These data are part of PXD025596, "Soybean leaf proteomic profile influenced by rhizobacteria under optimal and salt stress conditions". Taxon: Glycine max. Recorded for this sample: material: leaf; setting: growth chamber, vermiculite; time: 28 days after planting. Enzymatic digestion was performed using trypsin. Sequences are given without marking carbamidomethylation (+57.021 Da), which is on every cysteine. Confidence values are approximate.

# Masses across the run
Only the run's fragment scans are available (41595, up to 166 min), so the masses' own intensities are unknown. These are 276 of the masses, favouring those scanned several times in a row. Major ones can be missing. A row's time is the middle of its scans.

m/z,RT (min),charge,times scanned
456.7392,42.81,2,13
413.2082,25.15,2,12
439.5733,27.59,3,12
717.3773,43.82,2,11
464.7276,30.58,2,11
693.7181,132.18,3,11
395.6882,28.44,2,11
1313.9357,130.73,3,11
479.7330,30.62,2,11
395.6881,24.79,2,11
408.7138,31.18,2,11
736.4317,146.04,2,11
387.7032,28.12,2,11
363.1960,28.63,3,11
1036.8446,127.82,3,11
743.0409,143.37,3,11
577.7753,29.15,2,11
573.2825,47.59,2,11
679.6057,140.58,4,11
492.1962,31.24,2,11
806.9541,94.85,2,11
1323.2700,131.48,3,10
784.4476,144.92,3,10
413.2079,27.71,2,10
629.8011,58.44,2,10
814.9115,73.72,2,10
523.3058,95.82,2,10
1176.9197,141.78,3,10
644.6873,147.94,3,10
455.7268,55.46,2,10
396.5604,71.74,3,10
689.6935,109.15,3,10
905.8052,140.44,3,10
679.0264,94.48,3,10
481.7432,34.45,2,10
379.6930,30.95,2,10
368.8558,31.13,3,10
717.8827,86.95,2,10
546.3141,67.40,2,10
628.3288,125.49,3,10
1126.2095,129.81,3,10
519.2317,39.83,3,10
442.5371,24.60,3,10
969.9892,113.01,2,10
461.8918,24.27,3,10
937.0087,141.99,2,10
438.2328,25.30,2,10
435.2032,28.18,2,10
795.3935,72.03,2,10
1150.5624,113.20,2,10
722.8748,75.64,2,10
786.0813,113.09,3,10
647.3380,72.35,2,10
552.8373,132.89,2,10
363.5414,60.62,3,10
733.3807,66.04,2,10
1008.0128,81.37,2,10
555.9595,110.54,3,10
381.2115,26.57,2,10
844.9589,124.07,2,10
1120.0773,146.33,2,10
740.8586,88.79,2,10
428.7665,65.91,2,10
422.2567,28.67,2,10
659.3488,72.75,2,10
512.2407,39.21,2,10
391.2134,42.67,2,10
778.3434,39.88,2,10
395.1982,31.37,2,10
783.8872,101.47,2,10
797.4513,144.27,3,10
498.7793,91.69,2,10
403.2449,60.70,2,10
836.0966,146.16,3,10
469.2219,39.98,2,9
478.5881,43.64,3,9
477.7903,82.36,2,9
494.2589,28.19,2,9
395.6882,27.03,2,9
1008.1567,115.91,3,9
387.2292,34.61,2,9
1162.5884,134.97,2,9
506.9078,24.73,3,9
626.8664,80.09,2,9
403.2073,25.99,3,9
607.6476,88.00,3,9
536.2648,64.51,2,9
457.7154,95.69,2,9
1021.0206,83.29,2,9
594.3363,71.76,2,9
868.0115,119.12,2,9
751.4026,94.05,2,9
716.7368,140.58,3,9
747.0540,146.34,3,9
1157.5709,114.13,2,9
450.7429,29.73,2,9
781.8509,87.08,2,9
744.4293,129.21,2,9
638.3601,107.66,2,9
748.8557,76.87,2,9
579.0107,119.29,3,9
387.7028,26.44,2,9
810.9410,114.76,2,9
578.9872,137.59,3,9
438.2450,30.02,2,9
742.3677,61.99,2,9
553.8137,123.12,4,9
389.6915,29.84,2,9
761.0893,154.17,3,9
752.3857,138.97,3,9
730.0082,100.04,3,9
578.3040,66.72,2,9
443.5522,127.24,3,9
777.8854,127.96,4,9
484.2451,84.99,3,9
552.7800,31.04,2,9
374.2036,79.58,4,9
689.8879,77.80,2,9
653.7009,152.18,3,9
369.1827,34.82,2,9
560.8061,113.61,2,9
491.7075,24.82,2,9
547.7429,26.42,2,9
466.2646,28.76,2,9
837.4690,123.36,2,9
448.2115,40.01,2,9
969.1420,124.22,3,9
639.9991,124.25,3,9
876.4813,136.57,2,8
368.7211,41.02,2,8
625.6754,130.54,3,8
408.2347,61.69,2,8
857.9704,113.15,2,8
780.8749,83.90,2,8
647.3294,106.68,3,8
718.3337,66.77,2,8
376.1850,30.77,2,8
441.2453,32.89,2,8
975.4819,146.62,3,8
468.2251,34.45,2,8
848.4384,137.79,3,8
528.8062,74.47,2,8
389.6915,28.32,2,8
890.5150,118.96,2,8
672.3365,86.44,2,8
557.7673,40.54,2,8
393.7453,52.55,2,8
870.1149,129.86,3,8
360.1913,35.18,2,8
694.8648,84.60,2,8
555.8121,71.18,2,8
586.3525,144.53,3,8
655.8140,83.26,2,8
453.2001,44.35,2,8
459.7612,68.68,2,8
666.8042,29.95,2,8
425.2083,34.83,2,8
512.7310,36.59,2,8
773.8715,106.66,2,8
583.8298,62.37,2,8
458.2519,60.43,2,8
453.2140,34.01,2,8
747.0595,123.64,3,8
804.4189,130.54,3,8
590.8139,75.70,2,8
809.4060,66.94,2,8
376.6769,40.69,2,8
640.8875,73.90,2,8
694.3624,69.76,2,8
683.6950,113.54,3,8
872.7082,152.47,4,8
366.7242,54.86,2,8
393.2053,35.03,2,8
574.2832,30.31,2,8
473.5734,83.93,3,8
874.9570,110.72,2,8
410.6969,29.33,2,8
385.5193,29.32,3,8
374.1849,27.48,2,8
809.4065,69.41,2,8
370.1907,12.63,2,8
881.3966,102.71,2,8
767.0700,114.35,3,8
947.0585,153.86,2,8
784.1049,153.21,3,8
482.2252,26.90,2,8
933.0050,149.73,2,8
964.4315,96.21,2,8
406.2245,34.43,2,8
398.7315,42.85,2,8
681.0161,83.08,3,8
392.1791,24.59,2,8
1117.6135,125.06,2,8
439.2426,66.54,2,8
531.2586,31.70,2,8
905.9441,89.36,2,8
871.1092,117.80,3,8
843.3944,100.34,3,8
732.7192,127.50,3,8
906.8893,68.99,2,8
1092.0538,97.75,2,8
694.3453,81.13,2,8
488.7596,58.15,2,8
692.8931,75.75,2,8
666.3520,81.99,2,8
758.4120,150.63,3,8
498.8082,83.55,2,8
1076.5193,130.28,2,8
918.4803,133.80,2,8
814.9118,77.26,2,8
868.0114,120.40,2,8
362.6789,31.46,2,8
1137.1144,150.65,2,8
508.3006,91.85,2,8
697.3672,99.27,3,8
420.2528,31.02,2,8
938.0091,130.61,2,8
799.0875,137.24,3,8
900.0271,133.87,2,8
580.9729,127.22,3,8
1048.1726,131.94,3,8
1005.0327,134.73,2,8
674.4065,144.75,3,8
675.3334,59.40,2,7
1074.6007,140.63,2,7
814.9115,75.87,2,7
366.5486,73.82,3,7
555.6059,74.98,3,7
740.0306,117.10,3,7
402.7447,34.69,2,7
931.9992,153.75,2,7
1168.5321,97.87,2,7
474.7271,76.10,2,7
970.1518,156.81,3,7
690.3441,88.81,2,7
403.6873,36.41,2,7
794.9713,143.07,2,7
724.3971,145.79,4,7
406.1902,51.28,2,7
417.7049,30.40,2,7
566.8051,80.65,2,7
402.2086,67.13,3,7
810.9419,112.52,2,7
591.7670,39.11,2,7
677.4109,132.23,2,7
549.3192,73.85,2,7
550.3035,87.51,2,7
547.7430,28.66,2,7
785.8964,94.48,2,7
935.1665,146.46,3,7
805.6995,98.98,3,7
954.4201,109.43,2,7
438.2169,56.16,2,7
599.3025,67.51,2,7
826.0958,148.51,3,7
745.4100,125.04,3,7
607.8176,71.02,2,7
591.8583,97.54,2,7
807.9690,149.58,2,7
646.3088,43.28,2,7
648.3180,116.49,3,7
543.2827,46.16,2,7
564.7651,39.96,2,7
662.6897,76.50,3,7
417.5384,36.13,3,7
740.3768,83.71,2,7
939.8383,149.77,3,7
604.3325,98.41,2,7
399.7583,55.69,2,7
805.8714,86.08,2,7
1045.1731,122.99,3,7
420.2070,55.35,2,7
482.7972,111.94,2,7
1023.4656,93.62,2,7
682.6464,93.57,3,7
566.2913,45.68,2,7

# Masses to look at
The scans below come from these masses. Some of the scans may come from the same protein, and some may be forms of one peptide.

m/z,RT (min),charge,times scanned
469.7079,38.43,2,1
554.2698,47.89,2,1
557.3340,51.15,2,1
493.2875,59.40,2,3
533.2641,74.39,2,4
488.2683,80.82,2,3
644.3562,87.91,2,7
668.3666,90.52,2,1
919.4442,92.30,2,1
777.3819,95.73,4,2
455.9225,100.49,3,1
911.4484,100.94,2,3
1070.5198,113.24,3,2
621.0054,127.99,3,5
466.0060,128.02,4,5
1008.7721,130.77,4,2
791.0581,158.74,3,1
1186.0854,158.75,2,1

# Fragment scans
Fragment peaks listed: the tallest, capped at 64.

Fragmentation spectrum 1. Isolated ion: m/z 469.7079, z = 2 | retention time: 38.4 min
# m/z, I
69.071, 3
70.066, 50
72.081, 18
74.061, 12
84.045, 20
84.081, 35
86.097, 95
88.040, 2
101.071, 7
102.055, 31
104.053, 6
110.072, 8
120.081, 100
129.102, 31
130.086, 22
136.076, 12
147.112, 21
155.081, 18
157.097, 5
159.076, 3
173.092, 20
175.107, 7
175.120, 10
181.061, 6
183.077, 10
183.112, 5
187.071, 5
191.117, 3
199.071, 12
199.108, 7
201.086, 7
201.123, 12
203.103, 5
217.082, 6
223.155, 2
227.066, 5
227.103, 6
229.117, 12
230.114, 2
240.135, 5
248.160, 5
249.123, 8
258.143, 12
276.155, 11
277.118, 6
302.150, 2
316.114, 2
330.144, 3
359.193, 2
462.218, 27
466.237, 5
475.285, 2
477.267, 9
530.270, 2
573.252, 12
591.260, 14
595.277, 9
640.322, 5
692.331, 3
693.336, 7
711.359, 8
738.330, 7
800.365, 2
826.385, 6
Ions assigned: 147.112 [y1 +K], 276.155 [y2 +E], 462.218 [y4 +GE], 591.260 [y5 +E], 738.330 [y6 +F], 201.086 [b2 +EA], 129.102 [y1-H2O], 130.086 [y1-NH3], 258.143 [y2-H2O], 573.252 [y5-H2O], 183.077 [b2-H2O], 330.144 [b3-H2O], 102.055 [a1], 173.092 [a2], 316.114 [internal EGE], 84.045 [E-H2O immonium], 84.081 [K-NH3 immonium], 120.081 [F immonium]
Likeliest peptide: EAFEGEEK, probability 90%

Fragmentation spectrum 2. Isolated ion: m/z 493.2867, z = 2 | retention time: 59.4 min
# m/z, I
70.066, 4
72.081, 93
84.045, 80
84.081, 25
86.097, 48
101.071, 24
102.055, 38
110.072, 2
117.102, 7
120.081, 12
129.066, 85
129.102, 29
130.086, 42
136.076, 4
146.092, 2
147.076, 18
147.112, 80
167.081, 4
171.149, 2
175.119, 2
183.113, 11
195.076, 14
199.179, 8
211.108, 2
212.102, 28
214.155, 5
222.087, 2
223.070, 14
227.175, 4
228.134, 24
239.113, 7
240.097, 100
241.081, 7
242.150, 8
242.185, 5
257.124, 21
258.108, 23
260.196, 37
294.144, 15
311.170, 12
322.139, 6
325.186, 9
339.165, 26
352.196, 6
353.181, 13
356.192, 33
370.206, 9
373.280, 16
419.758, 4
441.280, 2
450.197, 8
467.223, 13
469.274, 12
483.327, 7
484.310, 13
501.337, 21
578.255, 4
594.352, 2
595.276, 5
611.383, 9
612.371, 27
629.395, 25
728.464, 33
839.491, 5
Ions assigned: 147.112 [y1 +K], 260.196 [y2 +I], 373.280 [y3 +I], 501.337 [y4 +Q], 629.395 [y5 +Q], 728.464 [y6 +V], 258.108 [b2 +EQ], 129.102 [y1-H2O], 130.086 [y1-NH3], 242.185 [y2-H2O], 483.327 [y4-H2O], 484.310 [y4-NH3], 612.371 [y5-NH3], 839.491 [y7-NH3], 240.097 [b2-H2O], 241.081 [b2-NH3], 339.165 [b3-H2O], 467.223 [b4-H2O], 595.276 [b5-H2O], 102.055 [a1], 199.179 [internal II-CO], 214.155 [internal QI-CO], 227.175 [internal II], 228.134 [internal QV], 242.150 [internal QI], 257.124 [internal QQ], 356.192 [internal QVQ], 370.206 [internal QQI], 469.274 [internal VQQI], 72.081 [V immonium], 84.045 [E-H2O immonium], 84.081 [K-NH3 immonium], 86.097 [L/I immonium], 101.071 [Q immonium]
Likeliest peptide: EQVQQIIK, probability 99%

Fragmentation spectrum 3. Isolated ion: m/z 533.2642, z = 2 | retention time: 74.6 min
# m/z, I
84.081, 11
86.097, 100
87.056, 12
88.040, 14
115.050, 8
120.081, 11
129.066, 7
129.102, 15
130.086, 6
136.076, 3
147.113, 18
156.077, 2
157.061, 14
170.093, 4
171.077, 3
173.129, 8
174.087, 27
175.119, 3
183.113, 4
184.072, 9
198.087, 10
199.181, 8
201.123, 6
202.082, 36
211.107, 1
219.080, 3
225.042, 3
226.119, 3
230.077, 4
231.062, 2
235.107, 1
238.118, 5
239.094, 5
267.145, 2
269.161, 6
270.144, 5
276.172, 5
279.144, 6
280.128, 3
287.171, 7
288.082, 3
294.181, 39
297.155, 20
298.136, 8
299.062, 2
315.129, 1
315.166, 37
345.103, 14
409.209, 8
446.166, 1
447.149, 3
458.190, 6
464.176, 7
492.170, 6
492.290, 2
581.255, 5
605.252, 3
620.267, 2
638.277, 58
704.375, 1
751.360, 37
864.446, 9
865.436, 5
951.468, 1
Ions assigned: 147.113 [y1 +K], 294.181 [y2 +F], 409.209 [y3 +D], 581.255 [y5 +GD], 638.277 [y6 +G], 751.360 [y7 +I], 864.446 [y8 +L], 202.082 [b2 +NS], 315.166 [b3 +L], 129.102 [y1-H2O], 130.086 [y1-NH3], 276.172 [y2-H2O], 620.267 [y6-H2O], 184.072 [b2-H2O], 297.155 [b3-H2O], 298.136 [b3-NH3], 87.056 [a1], 174.087 [a2], 287.171 [a3], 115.050 [internal GG], 173.129 [internal SL-CO], 183.113 [internal SL-H2O], 201.123 [internal SL], 230.077 [internal GGD], 231.062 [internal DD], 288.082 [internal GDD], 345.103 [internal GGDD], 84.081 [K-NH3 immonium], 86.097 [L/I immonium], 88.040 [D immonium], 120.081 [F immonium]
Likeliest peptide: NSLIGGDDFK, probability 99%

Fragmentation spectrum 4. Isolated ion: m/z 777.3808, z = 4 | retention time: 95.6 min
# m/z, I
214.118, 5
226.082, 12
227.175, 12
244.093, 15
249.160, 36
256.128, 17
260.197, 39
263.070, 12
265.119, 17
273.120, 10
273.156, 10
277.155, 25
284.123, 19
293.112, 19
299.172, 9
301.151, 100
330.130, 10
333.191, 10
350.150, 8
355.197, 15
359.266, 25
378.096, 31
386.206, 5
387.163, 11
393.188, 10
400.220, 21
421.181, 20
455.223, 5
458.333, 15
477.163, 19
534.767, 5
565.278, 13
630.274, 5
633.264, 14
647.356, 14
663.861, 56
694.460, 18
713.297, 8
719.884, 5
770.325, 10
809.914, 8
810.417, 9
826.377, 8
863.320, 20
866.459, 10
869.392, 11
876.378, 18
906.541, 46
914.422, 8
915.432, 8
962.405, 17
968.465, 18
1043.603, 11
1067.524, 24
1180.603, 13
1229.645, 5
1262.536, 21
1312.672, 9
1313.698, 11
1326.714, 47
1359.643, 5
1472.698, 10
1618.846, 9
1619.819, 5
Ions assigned: 260.197 [y2 +IK], 359.266 [y3 +V], 458.333 [y4 +V], 694.460 [y6 +HV], 906.541 [y8 +PD], 1043.603 [y9 +H], 1326.714 [y12 +PGE], 663.861 [y12++], 809.914 [y14++ +YE], 866.459 [y15++ +L], 301.151 [b3 +SNV], 400.220 [b4 +V], 630.274 [b6 +DD], 876.378 [b8 +M(ox)V], 1262.536 [b12], 284.123 [b3-NH3], 273.156 [a3], 214.118 [internal NV], 227.175 [internal IL], 249.160 [internal LY-CO], 263.070 [internal DM(ox)], 265.119 [internal YE-CO], 273.120 [internal SNA], 277.155 [internal LY], 293.112 [internal YE], 299.172 [internal NAI], 330.130 [internal VDD], 378.096 [internal DDM(ox)], 386.206 [internal SNAI], 387.163 [internal NSNA], 421.181 [internal PGEH], 477.163 [internal VDDM(ox)], 633.264 [internal PGEHPD], 647.356 [internal PDHVVV], 810.417 [y14++ 13C]
Likeliest peptide: SNVVDDM(ox)VNSNAILYEPGEHPDHVVVIK, probability 99%

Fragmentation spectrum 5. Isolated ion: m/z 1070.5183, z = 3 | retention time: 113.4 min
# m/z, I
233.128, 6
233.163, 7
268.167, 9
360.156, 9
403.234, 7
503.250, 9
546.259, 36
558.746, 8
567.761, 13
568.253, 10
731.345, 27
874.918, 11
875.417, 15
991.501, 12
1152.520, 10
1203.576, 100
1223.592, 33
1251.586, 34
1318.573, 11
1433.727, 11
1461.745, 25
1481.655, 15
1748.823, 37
Ions assigned: 731.345 [y7], 991.501 [y9 +FI], 1203.576 [y11 +PD], 1481.655 [y13 +YD], 1748.823 [y16 +PGI], 874.918 [y16++], 1152.520 [b9], 1251.586 [b10 +V], 1461.745 [b12 +PL], 567.761 [b9-H2O++], 568.253 [b9-NH3++], 1223.592 [a10], 1433.727 [a12], 268.167 [internal LPG], 360.156 [internal PDF], 403.234 [internal FIAA], 546.259 [internal PGIYD], 875.417 [y16++ 13C]
Likeliest peptide: QLRPYM(ox)ESMVPLPGIYDPDFIAANQGDR, probability 50% / QLRPYMESM(ox)VPLPGIYDPDFIAANQGDR, probability 40%
Same sequence; the site is what is uncertain.

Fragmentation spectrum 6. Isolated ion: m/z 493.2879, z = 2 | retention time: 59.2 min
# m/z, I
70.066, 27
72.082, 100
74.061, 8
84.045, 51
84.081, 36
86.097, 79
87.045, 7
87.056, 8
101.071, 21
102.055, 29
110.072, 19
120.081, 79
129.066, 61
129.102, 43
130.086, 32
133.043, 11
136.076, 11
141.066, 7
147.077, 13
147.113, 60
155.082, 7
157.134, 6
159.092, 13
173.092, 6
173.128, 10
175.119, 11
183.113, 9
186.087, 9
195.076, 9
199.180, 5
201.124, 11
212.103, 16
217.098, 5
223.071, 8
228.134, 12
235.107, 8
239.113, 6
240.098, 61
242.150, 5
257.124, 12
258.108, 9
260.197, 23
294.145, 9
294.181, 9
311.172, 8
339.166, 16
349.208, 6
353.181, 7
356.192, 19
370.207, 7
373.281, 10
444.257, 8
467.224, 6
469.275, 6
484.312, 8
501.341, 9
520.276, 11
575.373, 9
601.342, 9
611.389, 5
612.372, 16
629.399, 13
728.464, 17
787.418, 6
The same precursor as scan 2 and at about the same time. Recurring here: that scan's b2, y1, y2, y3, y4, y5 and y6.
Ions assigned: 147.113 [y1 +K], 260.197 [y2 +I], 373.281 [y3 +I], 501.341 [y4 +Q], 629.399 [y5 +Q], 728.464 [y6 +V], 258.108 [b2 +EQ], 129.102 [y1-H2O], 130.086 [y1-NH3], 484.312 [y4-NH3], 612.372 [y5-NH3], 240.098 [b2-H2O], 339.166 [b3-H2O], 467.224 [b4-H2O], 102.055 [a1], 228.134 [internal QV], 242.150 [internal QI], 257.124 [internal QQ], 356.192 [internal QVQ], 370.207 [internal QQI], 469.275 [internal VQQI], 72.082 [V immonium], 84.045 [E-H2O immonium], 84.081 [K-NH3 immonium], 86.097 [L/I immonium], 101.071 [Q immonium]
Likeliest peptide: EQVQQIIK, probability 99%

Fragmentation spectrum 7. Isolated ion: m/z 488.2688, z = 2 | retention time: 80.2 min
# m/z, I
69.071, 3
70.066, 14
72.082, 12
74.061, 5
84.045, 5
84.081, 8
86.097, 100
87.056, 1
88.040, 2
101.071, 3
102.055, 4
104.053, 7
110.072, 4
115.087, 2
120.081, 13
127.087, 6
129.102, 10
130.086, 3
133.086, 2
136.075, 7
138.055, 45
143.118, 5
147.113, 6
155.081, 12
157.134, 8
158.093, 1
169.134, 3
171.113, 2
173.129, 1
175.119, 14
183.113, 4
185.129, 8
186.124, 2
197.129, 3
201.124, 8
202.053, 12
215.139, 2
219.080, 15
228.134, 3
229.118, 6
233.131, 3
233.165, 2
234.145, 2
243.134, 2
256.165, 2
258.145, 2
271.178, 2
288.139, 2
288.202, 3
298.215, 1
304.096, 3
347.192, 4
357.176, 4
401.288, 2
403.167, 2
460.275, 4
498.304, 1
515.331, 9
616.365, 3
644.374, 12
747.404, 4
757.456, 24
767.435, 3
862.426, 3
Ions assigned: 175.119 [y1 +R], 288.202 [y2 +L], 401.288 [y3 +I], 515.331 [y4 +N], 644.374 [y5 +E], 757.456 [y6 +L], 219.080 [b2 +AM(ox)], 158.093 [y1-NH3], 271.178 [y2-NH3], 498.304 [y4-NH3], 155.081 [b2-CH4SO], 215.139 [internal LE-CO], 228.134 [internal NI], 243.134 [internal LE], 357.176 [internal LEN], 84.045 [E-H2O immonium], 86.097 [L/I immonium], 87.056 [N immonium], 102.055 [E immonium], 104.053 [M immonium]
Likeliest peptide: AM(ox)LENILR, probability 99%
Likely interfering peptide: IDMGVLAEK (2+), giving 147.113 [y1], 229.118 [b2], 347.192 [y3], 460.275 [y4], 616.365 [y6], 747.404 [y7]

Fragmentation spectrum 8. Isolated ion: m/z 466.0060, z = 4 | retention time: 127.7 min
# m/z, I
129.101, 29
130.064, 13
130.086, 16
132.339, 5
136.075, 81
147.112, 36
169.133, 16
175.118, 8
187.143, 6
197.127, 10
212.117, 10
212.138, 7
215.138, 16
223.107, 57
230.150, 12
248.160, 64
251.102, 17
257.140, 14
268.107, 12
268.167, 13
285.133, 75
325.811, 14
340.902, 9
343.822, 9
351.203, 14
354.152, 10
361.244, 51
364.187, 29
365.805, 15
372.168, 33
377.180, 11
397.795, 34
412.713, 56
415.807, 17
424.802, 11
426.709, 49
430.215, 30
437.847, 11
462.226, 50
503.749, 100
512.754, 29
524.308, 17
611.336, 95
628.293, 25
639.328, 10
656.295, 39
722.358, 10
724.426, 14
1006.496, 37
Ions assigned: 147.112 [y1 +K], 248.160 [y2 +T], 361.244 [y3 +L], 524.308 [y4 +Y], 611.336 [y5 +S], 724.426 [y6 +L], 285.133 [b2 +FH], 372.168 [b3 +S], 656.295 [b5 +FH], 377.180 [b6++ +P], 426.709 [b7++ +V], 462.226 [b8++ +A], 512.754 [b9++ +T], 129.101 [y1-H2O], 130.086 [y1-NH3], 230.150 [y2-H2O], 354.152 [b3-H2O], 1006.496 [b9-H2O], 503.749 [b9-H2O++], 257.140 [a2], 169.133 [internal PV-CO], 187.143 [internal TI-CO], 197.127 [internal PV], 215.138 [internal TI], 223.107 [internal SY-CO], 251.102 [internal SY], 268.167 [internal PVA], 364.187 [internal LSY], 136.075 [Y immonium]
Likeliest peptide: FHSFHPVATILSYLTK, probability 99%

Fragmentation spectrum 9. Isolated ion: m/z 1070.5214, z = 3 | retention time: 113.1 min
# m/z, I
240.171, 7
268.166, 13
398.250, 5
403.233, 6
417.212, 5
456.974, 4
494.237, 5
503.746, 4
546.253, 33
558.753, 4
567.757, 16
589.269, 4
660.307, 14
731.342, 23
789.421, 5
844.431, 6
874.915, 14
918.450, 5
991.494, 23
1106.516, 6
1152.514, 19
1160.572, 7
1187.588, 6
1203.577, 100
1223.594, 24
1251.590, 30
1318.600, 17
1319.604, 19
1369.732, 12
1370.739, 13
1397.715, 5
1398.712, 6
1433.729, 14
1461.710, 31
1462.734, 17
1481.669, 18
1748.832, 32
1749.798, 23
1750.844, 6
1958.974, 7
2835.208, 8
Ions assigned: 589.269 [y5], 660.307 [y6 +A], 731.342 [y7 +A], 844.431 [y8 +I], 991.494 [y9 +F], 1106.516 [y10 +D], 1203.577 [y11 +P], 1318.600 [y12 +D], 1481.669 [y13 +Y], 1748.832 [y16 +PGI], 874.915 [y16++], 1958.974 [y18 +PL], 398.250 [b3 +QLR], 918.450 [b7], 1152.514 [b9 +SM(ox)], 1251.590 [b10 +V], 1461.710 [b12 +PL], 494.237 [b8-H2O++], 567.757 [b9-H2O++], 1187.588 [b10-CH4SO], 1397.715 [b12-CH4SO], 1223.594 [a10], 1433.729 [a12], 268.166 [internal LPG], 403.233 [internal FIAA], 546.253 [internal PGIYD], 1319.604 [y12 13C], 1398.712 [b12-CH4SO 13C]
Likeliest peptide: QLRPYMESM(ox)VPLPGIYDPDFIAANQGDR, probability 95%

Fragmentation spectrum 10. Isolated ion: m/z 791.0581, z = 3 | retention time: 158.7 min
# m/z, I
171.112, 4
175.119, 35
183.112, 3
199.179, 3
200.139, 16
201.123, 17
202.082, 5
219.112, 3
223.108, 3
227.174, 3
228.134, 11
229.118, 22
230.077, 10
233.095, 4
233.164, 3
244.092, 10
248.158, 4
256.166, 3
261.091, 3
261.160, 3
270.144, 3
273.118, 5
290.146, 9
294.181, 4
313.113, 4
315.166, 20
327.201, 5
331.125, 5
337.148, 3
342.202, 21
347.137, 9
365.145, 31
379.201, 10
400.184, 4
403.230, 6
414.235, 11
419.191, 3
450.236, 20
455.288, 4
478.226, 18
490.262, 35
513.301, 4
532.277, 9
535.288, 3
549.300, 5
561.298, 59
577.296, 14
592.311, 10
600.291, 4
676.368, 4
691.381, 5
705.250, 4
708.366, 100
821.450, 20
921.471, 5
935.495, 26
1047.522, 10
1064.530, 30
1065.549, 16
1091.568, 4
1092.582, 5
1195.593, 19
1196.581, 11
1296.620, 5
Ions assigned: 175.119 [y1 +R], 290.146 [y2 +D], 403.230 [y3 +L], 490.262 [y4 +S], 561.298 [y5 +A], 708.366 [y6 +F], 821.450 [y7 +L], 935.495 [y8 +N], 1064.530 [y9 +E], 1296.620 [y11 +TM], 365.145 [b3 +YSN], 478.226 [b4 +L], 577.296 [b5 +V], 676.368 [b6 +V], 273.118 [y2-NH3], 233.095 [b2-H2O], 347.137 [b3-H2O], 223.108 [a2], 337.148 [a3], 450.236 [a4], 549.300 [a5], 171.112 [internal GL], 183.112 [internal SL-H2O], 200.139 [internal NL-CO], 201.123 [internal SL], 202.082 [internal SN], 219.112 [internal FA], 228.134 [internal NL], 230.077 [internal ND], 233.164 [internal LF-CO], 244.092 [internal EN], 256.166 [internal VVG], 261.091 [internal ME], 261.160 [internal LF], 313.113 [internal NDT-H2O], 315.166 [internal SNL], 327.201 [internal NLV], 331.125 [internal NDT], 400.184 [internal GLND], 414.235 [internal SNLV]
Likeliest peptide: YSNLVVGLNDTMENLFASLDR, probability 99%
Likely interfering peptide: DILLLDVAPLTLGIETVGGVMTK (3+), giving 229.118 [b2], 248.158 [y2], 342.202 [b3], 379.201 [y3], 455.288 [b4], 535.288 [y5], 592.311 [y6], 691.381 [y7], 921.471 [y9], 1091.568 [y11]

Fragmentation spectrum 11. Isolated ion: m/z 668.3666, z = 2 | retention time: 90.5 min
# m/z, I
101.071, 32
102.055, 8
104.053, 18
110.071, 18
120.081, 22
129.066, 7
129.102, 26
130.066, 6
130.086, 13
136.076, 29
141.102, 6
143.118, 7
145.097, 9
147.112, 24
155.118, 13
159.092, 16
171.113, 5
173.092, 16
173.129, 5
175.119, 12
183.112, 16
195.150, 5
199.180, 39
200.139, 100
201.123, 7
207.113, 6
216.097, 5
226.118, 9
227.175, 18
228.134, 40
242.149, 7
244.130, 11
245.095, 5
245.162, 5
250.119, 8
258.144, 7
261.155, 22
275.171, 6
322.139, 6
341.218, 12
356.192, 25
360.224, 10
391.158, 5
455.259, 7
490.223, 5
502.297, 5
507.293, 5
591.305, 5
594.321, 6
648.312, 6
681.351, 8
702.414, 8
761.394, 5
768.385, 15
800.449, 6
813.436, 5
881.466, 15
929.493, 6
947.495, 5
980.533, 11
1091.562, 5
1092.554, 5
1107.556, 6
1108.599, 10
Ions assigned: 147.112 [y1 +K], 261.155 [y2 +N], 360.224 [y3 +V], 507.293 [y4 +F], 594.321 [y5 +S], 681.351 [y6 +S], 768.385 [y7 +S], 881.466 [y8 +L], 980.533 [y9 +V], 1108.599 [y10 +Q], 228.134 [b2 +NI], 356.192 [b3 +Q], 455.259 [b4 +V], 129.102 [y1-H2O], 130.086 [y1-NH3], 244.130 [y2-NH3], 1091.562 [y10-NH3], 200.139 [a2], 173.129 [internal LS-CO], 183.112 [internal LS-H2O], 201.123 [internal LS], 242.149 [internal IQ], 322.139 [internal SSF], 341.218 [internal IQV], 101.071 [Q immonium], 120.081 [F immonium]
Likeliest peptide: NIQVLSSSFVNK, probability 99%

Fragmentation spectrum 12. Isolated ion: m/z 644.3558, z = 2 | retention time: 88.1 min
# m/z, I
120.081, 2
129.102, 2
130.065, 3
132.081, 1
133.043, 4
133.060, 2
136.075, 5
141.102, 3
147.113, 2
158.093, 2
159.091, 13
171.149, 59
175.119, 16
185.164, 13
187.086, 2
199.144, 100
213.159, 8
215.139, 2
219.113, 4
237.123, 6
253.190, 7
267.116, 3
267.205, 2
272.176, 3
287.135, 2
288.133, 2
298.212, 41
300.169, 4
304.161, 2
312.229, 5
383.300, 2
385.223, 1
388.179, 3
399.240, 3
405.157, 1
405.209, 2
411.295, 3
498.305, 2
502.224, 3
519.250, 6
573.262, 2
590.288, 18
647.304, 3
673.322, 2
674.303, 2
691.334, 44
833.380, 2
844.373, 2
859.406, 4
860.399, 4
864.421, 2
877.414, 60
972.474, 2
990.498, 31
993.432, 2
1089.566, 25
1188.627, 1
Ions assigned: 175.119 [y1 +R], 304.161 [y2 +E], 405.209 [y3 +T], 519.250 [y4 +N], 590.288 [y5 +A], 691.334 [y6 +T], 877.414 [y7 +W], 990.498 [y8 +L], 1089.566 [y9 +V], 1188.627 [y10 +V], 199.144 [b2 +VV], 298.212 [b3 +V], 411.295 [b4 +L], 158.093 [y1-NH3], 287.135 [y2-NH3], 388.179 [y3-NH3], 502.224 [y4-NH3], 573.262 [y5-NH3], 673.322 [y6-H2O], 674.303 [y6-NH3], 859.406 [y7-H2O], 171.149 [a2], 383.300 [a4], 185.164 [internal VL-CO], 213.159 [internal VL], 272.176 [internal LW-CO], 288.133 [internal WT], 300.169 [internal LW], 312.229 [internal VVL], 399.240 [internal VLW], 498.305 [internal VVLW], 159.091 [W immonium]
Likeliest peptide: VVVLWTANTER, probability 99%

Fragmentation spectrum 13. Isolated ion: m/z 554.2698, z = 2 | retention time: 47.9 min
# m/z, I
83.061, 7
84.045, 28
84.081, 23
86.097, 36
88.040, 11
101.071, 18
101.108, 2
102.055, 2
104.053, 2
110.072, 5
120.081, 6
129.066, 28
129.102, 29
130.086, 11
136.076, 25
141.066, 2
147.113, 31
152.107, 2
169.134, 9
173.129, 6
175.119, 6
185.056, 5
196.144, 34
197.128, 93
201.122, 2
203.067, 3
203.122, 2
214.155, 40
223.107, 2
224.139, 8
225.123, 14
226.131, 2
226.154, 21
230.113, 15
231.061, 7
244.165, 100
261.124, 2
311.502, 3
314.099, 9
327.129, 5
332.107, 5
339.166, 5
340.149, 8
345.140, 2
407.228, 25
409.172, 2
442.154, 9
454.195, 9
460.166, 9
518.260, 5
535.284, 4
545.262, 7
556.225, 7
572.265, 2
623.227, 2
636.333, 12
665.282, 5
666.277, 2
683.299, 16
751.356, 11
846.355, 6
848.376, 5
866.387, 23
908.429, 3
Ions assigned: 147.113 [y1 +K], 244.165 [y2 +P], 407.228 [y3 +Y], 535.284 [y4 +Q], 636.333 [y5 +T], 751.356 [y6 +D], 866.387 [y7 +D], 129.102 [y1-H2O], 130.086 [y1-NH3], 226.154 [y2-H2O], 518.260 [y4-NH3], 848.376 [y7-H2O], 224.139 [b2-H2O], 225.123 [b2-NH3], 339.166 [b3-H2O], 340.149 [b3-NH3], 454.195 [b4-H2O], 556.225 [b5-NH3], 683.299 [b6-H2O], 846.355 [b7-H2O], 101.071 [a1], 214.155 [a2], 545.262 [precursor-H2O++], 203.067 [internal DD-CO], 230.113 [internal TQ], 231.061 [internal DD], 261.124 [internal YP], 314.099 [internal DDT-H2O], 327.129 [internal DTQ-H2O], 332.107 [internal DDT], 345.140 [internal DTQ], 460.166 [internal DDTQ], 84.045 [Q-NH3 immonium], 84.081 [K-NH3 immonium], 86.097 [L/I immonium], 88.040 [D immonium], 101.108 [K immonium], 136.076 [Y immonium]
Likeliest peptide: QIDDTQYPK, probability 99%

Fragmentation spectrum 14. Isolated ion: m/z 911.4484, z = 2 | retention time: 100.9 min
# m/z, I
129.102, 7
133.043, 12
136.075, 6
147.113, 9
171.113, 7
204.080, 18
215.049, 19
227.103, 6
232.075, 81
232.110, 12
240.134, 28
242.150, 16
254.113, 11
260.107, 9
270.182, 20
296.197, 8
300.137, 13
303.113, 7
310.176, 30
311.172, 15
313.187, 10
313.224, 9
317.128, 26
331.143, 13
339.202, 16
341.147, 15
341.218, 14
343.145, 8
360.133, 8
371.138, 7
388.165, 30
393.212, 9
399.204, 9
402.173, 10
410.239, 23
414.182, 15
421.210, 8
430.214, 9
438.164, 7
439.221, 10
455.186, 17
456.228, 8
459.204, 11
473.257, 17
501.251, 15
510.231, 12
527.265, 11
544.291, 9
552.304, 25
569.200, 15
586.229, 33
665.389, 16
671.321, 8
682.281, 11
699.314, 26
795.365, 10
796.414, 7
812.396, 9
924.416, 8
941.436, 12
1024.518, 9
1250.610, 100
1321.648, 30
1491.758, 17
Ions assigned: 147.113 [y1 +K], 310.176 [y2 +Y], 439.221 [y3 +E], 552.304 [y4 +L], 665.389 [y5 +I], 1024.518 [y8 +NNM], 1250.610 [y10 +PE], 1321.648 [y11 +A], 1491.758 [y13 +GL], 232.075 [b2 +AC], 331.143 [b3 +V], 388.165 [b4 +G], 501.251 [b5 +L], 129.102 [y1-H2O], 421.210 [y3-H2O], 204.080 [a2], 473.257 [a5], 171.113 [internal GL], 227.103 [internal PE], 232.110 [internal CV-CO], 242.150 [internal GLA], 260.107 [internal CV], 270.182 [internal VGL], 317.128 [internal CVG], 339.202 [internal GLAP], 341.147 [internal PEN], 341.218 [internal VGLA], 360.133 [internal NNM], 430.214 [internal CVGL], 455.186 [internal PENN], 586.229 [internal PENNM], 699.314 [internal PENNMI], 133.043 [C(cam) immonium], 136.075 [Y immonium]
Likeliest peptide: ACVGLAPENNMILEYK, probability 99%

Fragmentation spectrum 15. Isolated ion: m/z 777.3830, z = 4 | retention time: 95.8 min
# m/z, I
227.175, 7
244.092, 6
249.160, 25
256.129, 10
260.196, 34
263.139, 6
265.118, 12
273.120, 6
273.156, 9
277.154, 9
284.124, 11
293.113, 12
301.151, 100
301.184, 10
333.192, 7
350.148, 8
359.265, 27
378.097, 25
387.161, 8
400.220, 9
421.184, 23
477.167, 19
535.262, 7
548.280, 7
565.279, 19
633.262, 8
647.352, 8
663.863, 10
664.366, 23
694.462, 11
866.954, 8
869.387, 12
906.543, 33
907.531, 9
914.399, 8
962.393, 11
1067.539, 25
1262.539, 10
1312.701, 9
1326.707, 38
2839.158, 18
The same precursor as scan 4 and at about the same time. Shared peaks include that scan's b4, b12, y2, y3, y6, y8, y12 and y12++.
Ions assigned: 260.196 [y2 +IK], 359.265 [y3 +V], 694.462 [y6 +HVV], 906.543 [y8 +PD], 1326.707 [y12], 663.863 [y12++], 301.151 [b3 +SNV], 400.220 [b4 +V], 1262.539 [b12], 284.124 [b3-NH3], 273.156 [a3], 227.175 [internal IL], 249.160 [internal LY-CO], 265.118 [internal YE-CO], 273.120 [internal SNA], 277.154 [internal LY], 293.113 [internal YE], 350.148 [internal HPD], 378.097 [internal DDM(ox)], 387.161 [internal NSNA], 421.184 [internal PGEH], 477.167 [internal VDDM(ox)], 548.280 [internal PDHVV], 633.262 [internal PGEHPD], 647.352 [internal PDHVVV]
Likeliest peptide: SNVVDDM(ox)VNSNAILYEPGEHPDHVVVIK, probability 90%

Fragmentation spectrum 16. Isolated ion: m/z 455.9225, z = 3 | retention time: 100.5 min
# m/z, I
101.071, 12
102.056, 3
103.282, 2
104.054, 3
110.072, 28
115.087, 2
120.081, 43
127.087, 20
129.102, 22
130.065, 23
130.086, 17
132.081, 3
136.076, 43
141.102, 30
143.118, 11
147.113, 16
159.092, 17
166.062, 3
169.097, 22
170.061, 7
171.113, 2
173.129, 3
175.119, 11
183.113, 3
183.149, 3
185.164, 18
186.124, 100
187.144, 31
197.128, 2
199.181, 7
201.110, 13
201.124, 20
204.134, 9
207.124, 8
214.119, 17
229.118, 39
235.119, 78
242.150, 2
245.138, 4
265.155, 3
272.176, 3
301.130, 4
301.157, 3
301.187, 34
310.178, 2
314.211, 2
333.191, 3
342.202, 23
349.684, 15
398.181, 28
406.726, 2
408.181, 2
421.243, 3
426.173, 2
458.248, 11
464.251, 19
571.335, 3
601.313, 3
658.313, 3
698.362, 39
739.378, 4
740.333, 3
Ions assigned: 147.113 [y1 +K], 204.134 [y2 +G], 301.187 [y3 +P], 464.251 [y4 +Y], 601.313 [y5 +H], 301.157 [y5++], 698.362 [y6 +P], 349.684 [y6++], 214.119 [b2 +NV], 129.102 [y1-H2O], 130.086 [y1-NH3], 310.178 [b3-NH3], 186.124 [a2], 342.202 [internal IDL], 398.181 [internal PHY], 110.072 [H immonium], 136.076 [Y immonium]
Likeliest peptide: NVIDLIPHYPGK, probability 99%

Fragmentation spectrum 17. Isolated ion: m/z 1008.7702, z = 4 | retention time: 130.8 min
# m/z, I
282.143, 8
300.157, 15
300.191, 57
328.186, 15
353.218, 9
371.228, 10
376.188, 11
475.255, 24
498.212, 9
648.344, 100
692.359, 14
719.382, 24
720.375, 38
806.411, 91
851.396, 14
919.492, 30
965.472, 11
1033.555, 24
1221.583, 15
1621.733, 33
Ions assigned: 648.344 [y5], 719.382 [y6 +A], 806.411 [y7 +S], 919.492 [y8 +L], 1621.733 [y15], 300.191 [b3 +SVL], 328.186 [internal LVD], 376.188 [internal DFL], 475.255 [internal LVDF]
Likeliest peptide: SVLVDFLVGAGIKPTSIVSYNHLGNNDGMNLSAPQTFR, probability 60%

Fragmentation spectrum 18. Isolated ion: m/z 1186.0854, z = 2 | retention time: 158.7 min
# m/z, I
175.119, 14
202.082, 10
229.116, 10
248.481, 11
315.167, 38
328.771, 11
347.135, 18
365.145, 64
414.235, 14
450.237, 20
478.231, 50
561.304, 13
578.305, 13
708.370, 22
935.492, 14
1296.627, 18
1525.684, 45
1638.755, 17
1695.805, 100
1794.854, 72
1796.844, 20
Same neutral mass as scan 10, at another charge and at about the same time. Shared peaks include that scan's b3, b4, y1, y5, y6, y8 and y11.
Ions assigned: 175.119 [y1 +R], 561.304 [y5], 708.370 [y6 +F], 935.492 [y8 +NL], 1296.627 [y11 +TME], 1525.684 [y13 +ND], 1638.755 [y14 +L], 1695.805 [y15 +G], 1794.854 [y16 +V], 365.145 [b3 +YSN], 478.231 [b4 +L], 347.135 [b3-H2O], 450.237 [a4], 202.082 [internal SN], 229.116 [internal LD], 315.167 [internal SNL], 414.235 [internal SNLV]
Likeliest peptide: YSNLVVGLNDTMENLFASLDR, probability 99%

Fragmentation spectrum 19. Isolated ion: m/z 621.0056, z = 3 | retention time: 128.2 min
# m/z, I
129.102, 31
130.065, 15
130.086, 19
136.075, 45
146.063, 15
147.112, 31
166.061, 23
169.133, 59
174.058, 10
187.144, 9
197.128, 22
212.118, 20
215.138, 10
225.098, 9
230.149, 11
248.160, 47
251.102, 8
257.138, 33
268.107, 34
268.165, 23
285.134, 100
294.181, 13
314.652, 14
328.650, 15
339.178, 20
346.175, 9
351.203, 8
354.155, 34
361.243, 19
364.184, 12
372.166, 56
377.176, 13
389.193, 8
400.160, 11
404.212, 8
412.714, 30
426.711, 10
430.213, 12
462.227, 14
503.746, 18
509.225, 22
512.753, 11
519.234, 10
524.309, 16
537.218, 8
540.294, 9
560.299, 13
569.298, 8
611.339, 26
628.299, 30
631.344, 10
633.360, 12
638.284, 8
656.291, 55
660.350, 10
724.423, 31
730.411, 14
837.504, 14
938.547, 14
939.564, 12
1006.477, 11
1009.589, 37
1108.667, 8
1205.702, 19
Same neutral mass as scan 8, at another charge and at about the same time. Recurring here: scan 8's b8++, b9++, y1, y2, y3, y4, y5 and y6.
Ions assigned: 147.112 [y1 +K], 248.160 [y2 +T], 361.243 [y3 +L], 524.309 [y4 +Y], 611.339 [y5 +S], 724.423 [y6 +L], 837.504 [y7 +I], 938.547 [y8 +T], 1009.589 [y9 +A], 1108.667 [y10 +V], 1205.702 [y11 +P], 285.134 [b2 +FH], 372.166 [b3 +S], 519.234 [b4 +F], 656.291 [b5 +H], 328.650 [b5++], 377.176 [b6++ +P], 426.711 [b7++ +V], 462.227 [b8++ +A], 512.753 [b9++ +T], 569.298 [b10++ +I], 129.102 [y1-H2O], 130.086 [y1-NH3], 230.149 [y2-H2O], 354.155 [b3-H2O], 638.284 [b5-H2O], 1006.477 [b9-H2O], 503.746 [b9-H2O++], 660.350 [b12-H2O++], 257.138 [a2], 628.299 [a5], 169.133 [internal PV-CO], 187.144 [internal TI-CO], 197.128 [internal PV], 215.138 [internal TI], 225.098 [internal HS], 251.102 [internal SY], 268.165 [internal PVA], 346.175 [internal LSY-H2O], 364.184 [internal LSY], 509.225 [internal HSFH], 136.075 [Y immonium]
Likeliest peptide: FHSFHPVATILSYLTK, probability 99%

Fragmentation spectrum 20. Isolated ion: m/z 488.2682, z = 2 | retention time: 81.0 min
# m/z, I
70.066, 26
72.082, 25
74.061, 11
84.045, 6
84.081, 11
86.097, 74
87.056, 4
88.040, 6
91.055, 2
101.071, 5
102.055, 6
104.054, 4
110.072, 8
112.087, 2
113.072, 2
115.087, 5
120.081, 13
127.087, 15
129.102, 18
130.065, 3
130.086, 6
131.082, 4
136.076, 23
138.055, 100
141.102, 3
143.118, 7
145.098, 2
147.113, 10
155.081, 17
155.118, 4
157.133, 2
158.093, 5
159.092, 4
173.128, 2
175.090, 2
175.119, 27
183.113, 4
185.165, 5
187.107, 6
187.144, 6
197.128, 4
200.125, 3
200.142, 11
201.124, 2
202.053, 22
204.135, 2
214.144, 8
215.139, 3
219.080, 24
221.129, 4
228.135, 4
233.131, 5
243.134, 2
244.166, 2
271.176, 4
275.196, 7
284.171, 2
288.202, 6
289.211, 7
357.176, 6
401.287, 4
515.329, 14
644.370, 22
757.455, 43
Same precursor as scan 7. Shared peaks include that scan's b2, y1, y2, y3, y4, y5 and y6.
Ions assigned: 175.119 [y1 +R], 288.202 [y2 +L], 401.287 [y3 +I], 515.329 [y4 +N], 644.370 [y5 +E], 757.455 [y6 +L], 219.080 [b2 +AM(ox)], 158.093 [y1-NH3], 271.176 [y2-NH3], 155.081 [b2-CH4SO], 357.176 [internal LEN], 84.045 [E-H2O immonium], 86.097 [L/I immonium], 87.056 [N immonium], 102.055 [E immonium], 104.054 [M immonium], 112.087 [R-NH3 immonium]
Likeliest peptide: AM(ox)LENILR, probability 99%

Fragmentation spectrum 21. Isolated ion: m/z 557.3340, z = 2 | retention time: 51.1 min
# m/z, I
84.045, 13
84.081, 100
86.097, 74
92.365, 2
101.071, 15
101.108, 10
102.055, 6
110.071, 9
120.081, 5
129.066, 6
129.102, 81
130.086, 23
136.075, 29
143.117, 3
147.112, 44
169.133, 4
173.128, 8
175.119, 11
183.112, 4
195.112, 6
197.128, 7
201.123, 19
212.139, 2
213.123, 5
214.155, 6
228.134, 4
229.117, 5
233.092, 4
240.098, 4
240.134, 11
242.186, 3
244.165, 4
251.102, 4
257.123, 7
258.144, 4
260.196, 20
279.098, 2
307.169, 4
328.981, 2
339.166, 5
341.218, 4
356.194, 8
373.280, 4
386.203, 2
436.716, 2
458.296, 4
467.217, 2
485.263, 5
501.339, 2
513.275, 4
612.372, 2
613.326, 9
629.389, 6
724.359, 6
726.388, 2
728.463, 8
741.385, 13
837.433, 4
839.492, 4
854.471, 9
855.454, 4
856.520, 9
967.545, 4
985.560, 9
Compared with scan 6, this peptide measures about 128.09 Da heavier. The peaks in common include scan 6's y1, y2, y3, y4, y5 and y6. Moved by the same mass: scan 6's b2 to 386.203 (b3 here).
Ions assigned: 147.112 [y1 +K], 260.196 [y2 +I], 373.280 [y3 +I], 501.339 [y4 +Q], 629.389 [y5 +Q], 728.463 [y6 +V], 856.520 [y7 +Q], 985.560 [y8 +E], 258.144 [b2 +KE], 386.203 [b3 +Q], 485.263 [b4 +V], 613.326 [b5 +Q], 307.169 [b5++], 741.385 [b6 +Q], 854.471 [b7 +I], 967.545 [b8 +I], 129.102 [y1-H2O], 130.086 [y1-NH3], 242.186 [y2-H2O], 612.372 [y5-NH3], 839.492 [y7-NH3], 240.134 [b2-H2O], 724.359 [b6-NH3], 837.433 [b7-NH3], 101.108 [a1], 228.134 [internal QV], 257.123 [internal QQ], 356.194 [internal QVQ], 84.045 [E-H2O immonium], 84.081 [K-NH3 immonium], 86.097 [L/I immonium], 101.071 [Q immonium], 102.055 [E immonium]
Likeliest peptide: KEQVQQIIK, probability 99%

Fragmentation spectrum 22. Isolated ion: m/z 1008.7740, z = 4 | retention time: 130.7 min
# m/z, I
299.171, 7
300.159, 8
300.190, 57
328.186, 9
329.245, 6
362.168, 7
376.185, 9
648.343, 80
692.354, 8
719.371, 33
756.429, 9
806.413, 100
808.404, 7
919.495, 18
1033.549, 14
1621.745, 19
Ions assigned: 648.343 [y5], 806.413 [y7 +SA], 919.495 [y8 +L], 1621.745 [y15], 300.190 [b3 +SVL], 756.429 [b7-H2O], 299.171 [internal GAGI], 328.186 [internal LVD], 362.168 [internal VDF], 376.185 [internal DFL]
Likeliest peptide: SVLVDFLVGAGIKPTSIVSYNHLGNNDGMNLSAPQTFR, probability 60%

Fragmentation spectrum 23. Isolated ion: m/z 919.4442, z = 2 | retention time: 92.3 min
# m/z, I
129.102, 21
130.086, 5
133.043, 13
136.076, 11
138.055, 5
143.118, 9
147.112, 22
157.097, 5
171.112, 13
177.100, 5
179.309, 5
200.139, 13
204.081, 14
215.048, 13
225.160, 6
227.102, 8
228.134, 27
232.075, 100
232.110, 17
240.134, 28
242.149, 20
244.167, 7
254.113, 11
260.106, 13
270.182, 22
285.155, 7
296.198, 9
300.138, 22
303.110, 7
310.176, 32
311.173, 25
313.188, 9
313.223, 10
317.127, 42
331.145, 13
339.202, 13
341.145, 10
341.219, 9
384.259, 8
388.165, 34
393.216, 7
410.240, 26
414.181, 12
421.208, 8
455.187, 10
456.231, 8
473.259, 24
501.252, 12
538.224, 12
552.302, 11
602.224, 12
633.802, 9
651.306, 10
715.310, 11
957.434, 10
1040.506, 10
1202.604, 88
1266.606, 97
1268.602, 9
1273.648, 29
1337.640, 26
Compared with scan 14, the neutral mass is about 15.99 Da heavier. The peaks in common include scan 14's b2, b3, b4, b5, y1, y2 and y4. Moved by the same mass: scan 14's y8 to 1040.506, y10 to 1266.606, y11 to 1337.640.
Ions assigned: 147.112 [y1 +K], 310.176 [y2 +Y], 552.302 [y4 +LE], 1040.506 [y8], 1266.606 [y10 +PE], 633.802 [y10++], 1337.640 [y11 +A], 232.075 [b2 +AC], 331.145 [b3 +V], 388.165 [b4 +G], 501.252 [b5 +L], 129.102 [y1-H2O], 130.086 [y1-NH3], 421.208 [y3-H2O], 1202.604 [y10-CH4SO], 1273.648 [y11-CH4SO], 204.081 [a2], 242.149 [internal GLA], 270.182 [internal VGL], 317.127 [internal CVG], 339.202 [internal GLAP], 341.145 [internal PEN], 341.219 [internal VGLA], 455.187 [internal PENN], 602.224 [internal PENNM(ox)], 715.310 [internal PENNM(ox)I], 133.043 [C(cam) immonium], 136.076 [Y immonium]
Likeliest peptide: ACVGLAPENNM(ox)ILEYK, probability 99%

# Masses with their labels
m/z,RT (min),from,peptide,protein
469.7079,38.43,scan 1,EAFEGEEK,BURP domain-containing protein (C6TI83)
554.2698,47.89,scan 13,QIDDTQYPK,BURP domain-containing protein (C6TI83)
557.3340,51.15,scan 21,KEQVQQIIK,MIPS3
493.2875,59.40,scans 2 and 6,EQVQQIIK,MIPS3
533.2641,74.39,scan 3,NSLIGGDDFK,MIPS3
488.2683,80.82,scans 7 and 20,AM(ox)LENILR,MIPS3
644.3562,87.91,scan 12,VVVLWTANTER,MIPS3
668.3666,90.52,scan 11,NIQVLSSSFVNK,BURP domain-containing protein (C6TI83)
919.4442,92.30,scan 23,ACVGLAPENNM(ox)ILEYK,MIPS3
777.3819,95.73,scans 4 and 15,SNVVDDM(ox)VNSNAILYEPGEHPDHVVVIK,MIPS3
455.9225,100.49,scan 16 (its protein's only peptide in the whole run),NVIDLIPHYPGK,Phospholipase A1 (K7LUH7) (rests on one peptide)
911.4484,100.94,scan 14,ACVGLAPENNMILEYK,MIPS3
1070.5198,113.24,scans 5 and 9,QLRPYMESM(ox)VPLPGIYDPDFIAANQGDR,MIPS3
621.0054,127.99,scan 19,FHSFHPVATILSYLTK,MIPS3
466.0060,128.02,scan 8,FHSFHPVATILSYLTK,MIPS3
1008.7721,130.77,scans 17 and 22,SVLVDFLVGAGIKPTSIVSYNHLGNNDGMNLSAPQTFR (uncertain),"MIPS3, if the peptide is right"
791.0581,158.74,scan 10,YSNLVVGLNDTMENLFASLDR,MIPS3
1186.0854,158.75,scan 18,YSNLVVGLNDTMENLFASLDR,MIPS3

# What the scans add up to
- Scans 1, 11 and 13: 3 peptides of BURP domain-containing protein (LOC547898, C6TI83). These scans cover residues 66-74, 128-135 and 155-166 of its 276 residues.
- Scans 2, 3, 4, 5, 6, 7, 8, 9, 10, 12, 14, 15, 18, 19, 20, 21 and 23: 10 peptides of inositol-3-phosphate synthase (MIPS3, Q2MJR4). These scans cover residues 166-193, 203-211, 225-256, 299-308, 360-387, 453-468 and 487-510 of its 510 residues. Scans 17 and 22 may belong here too.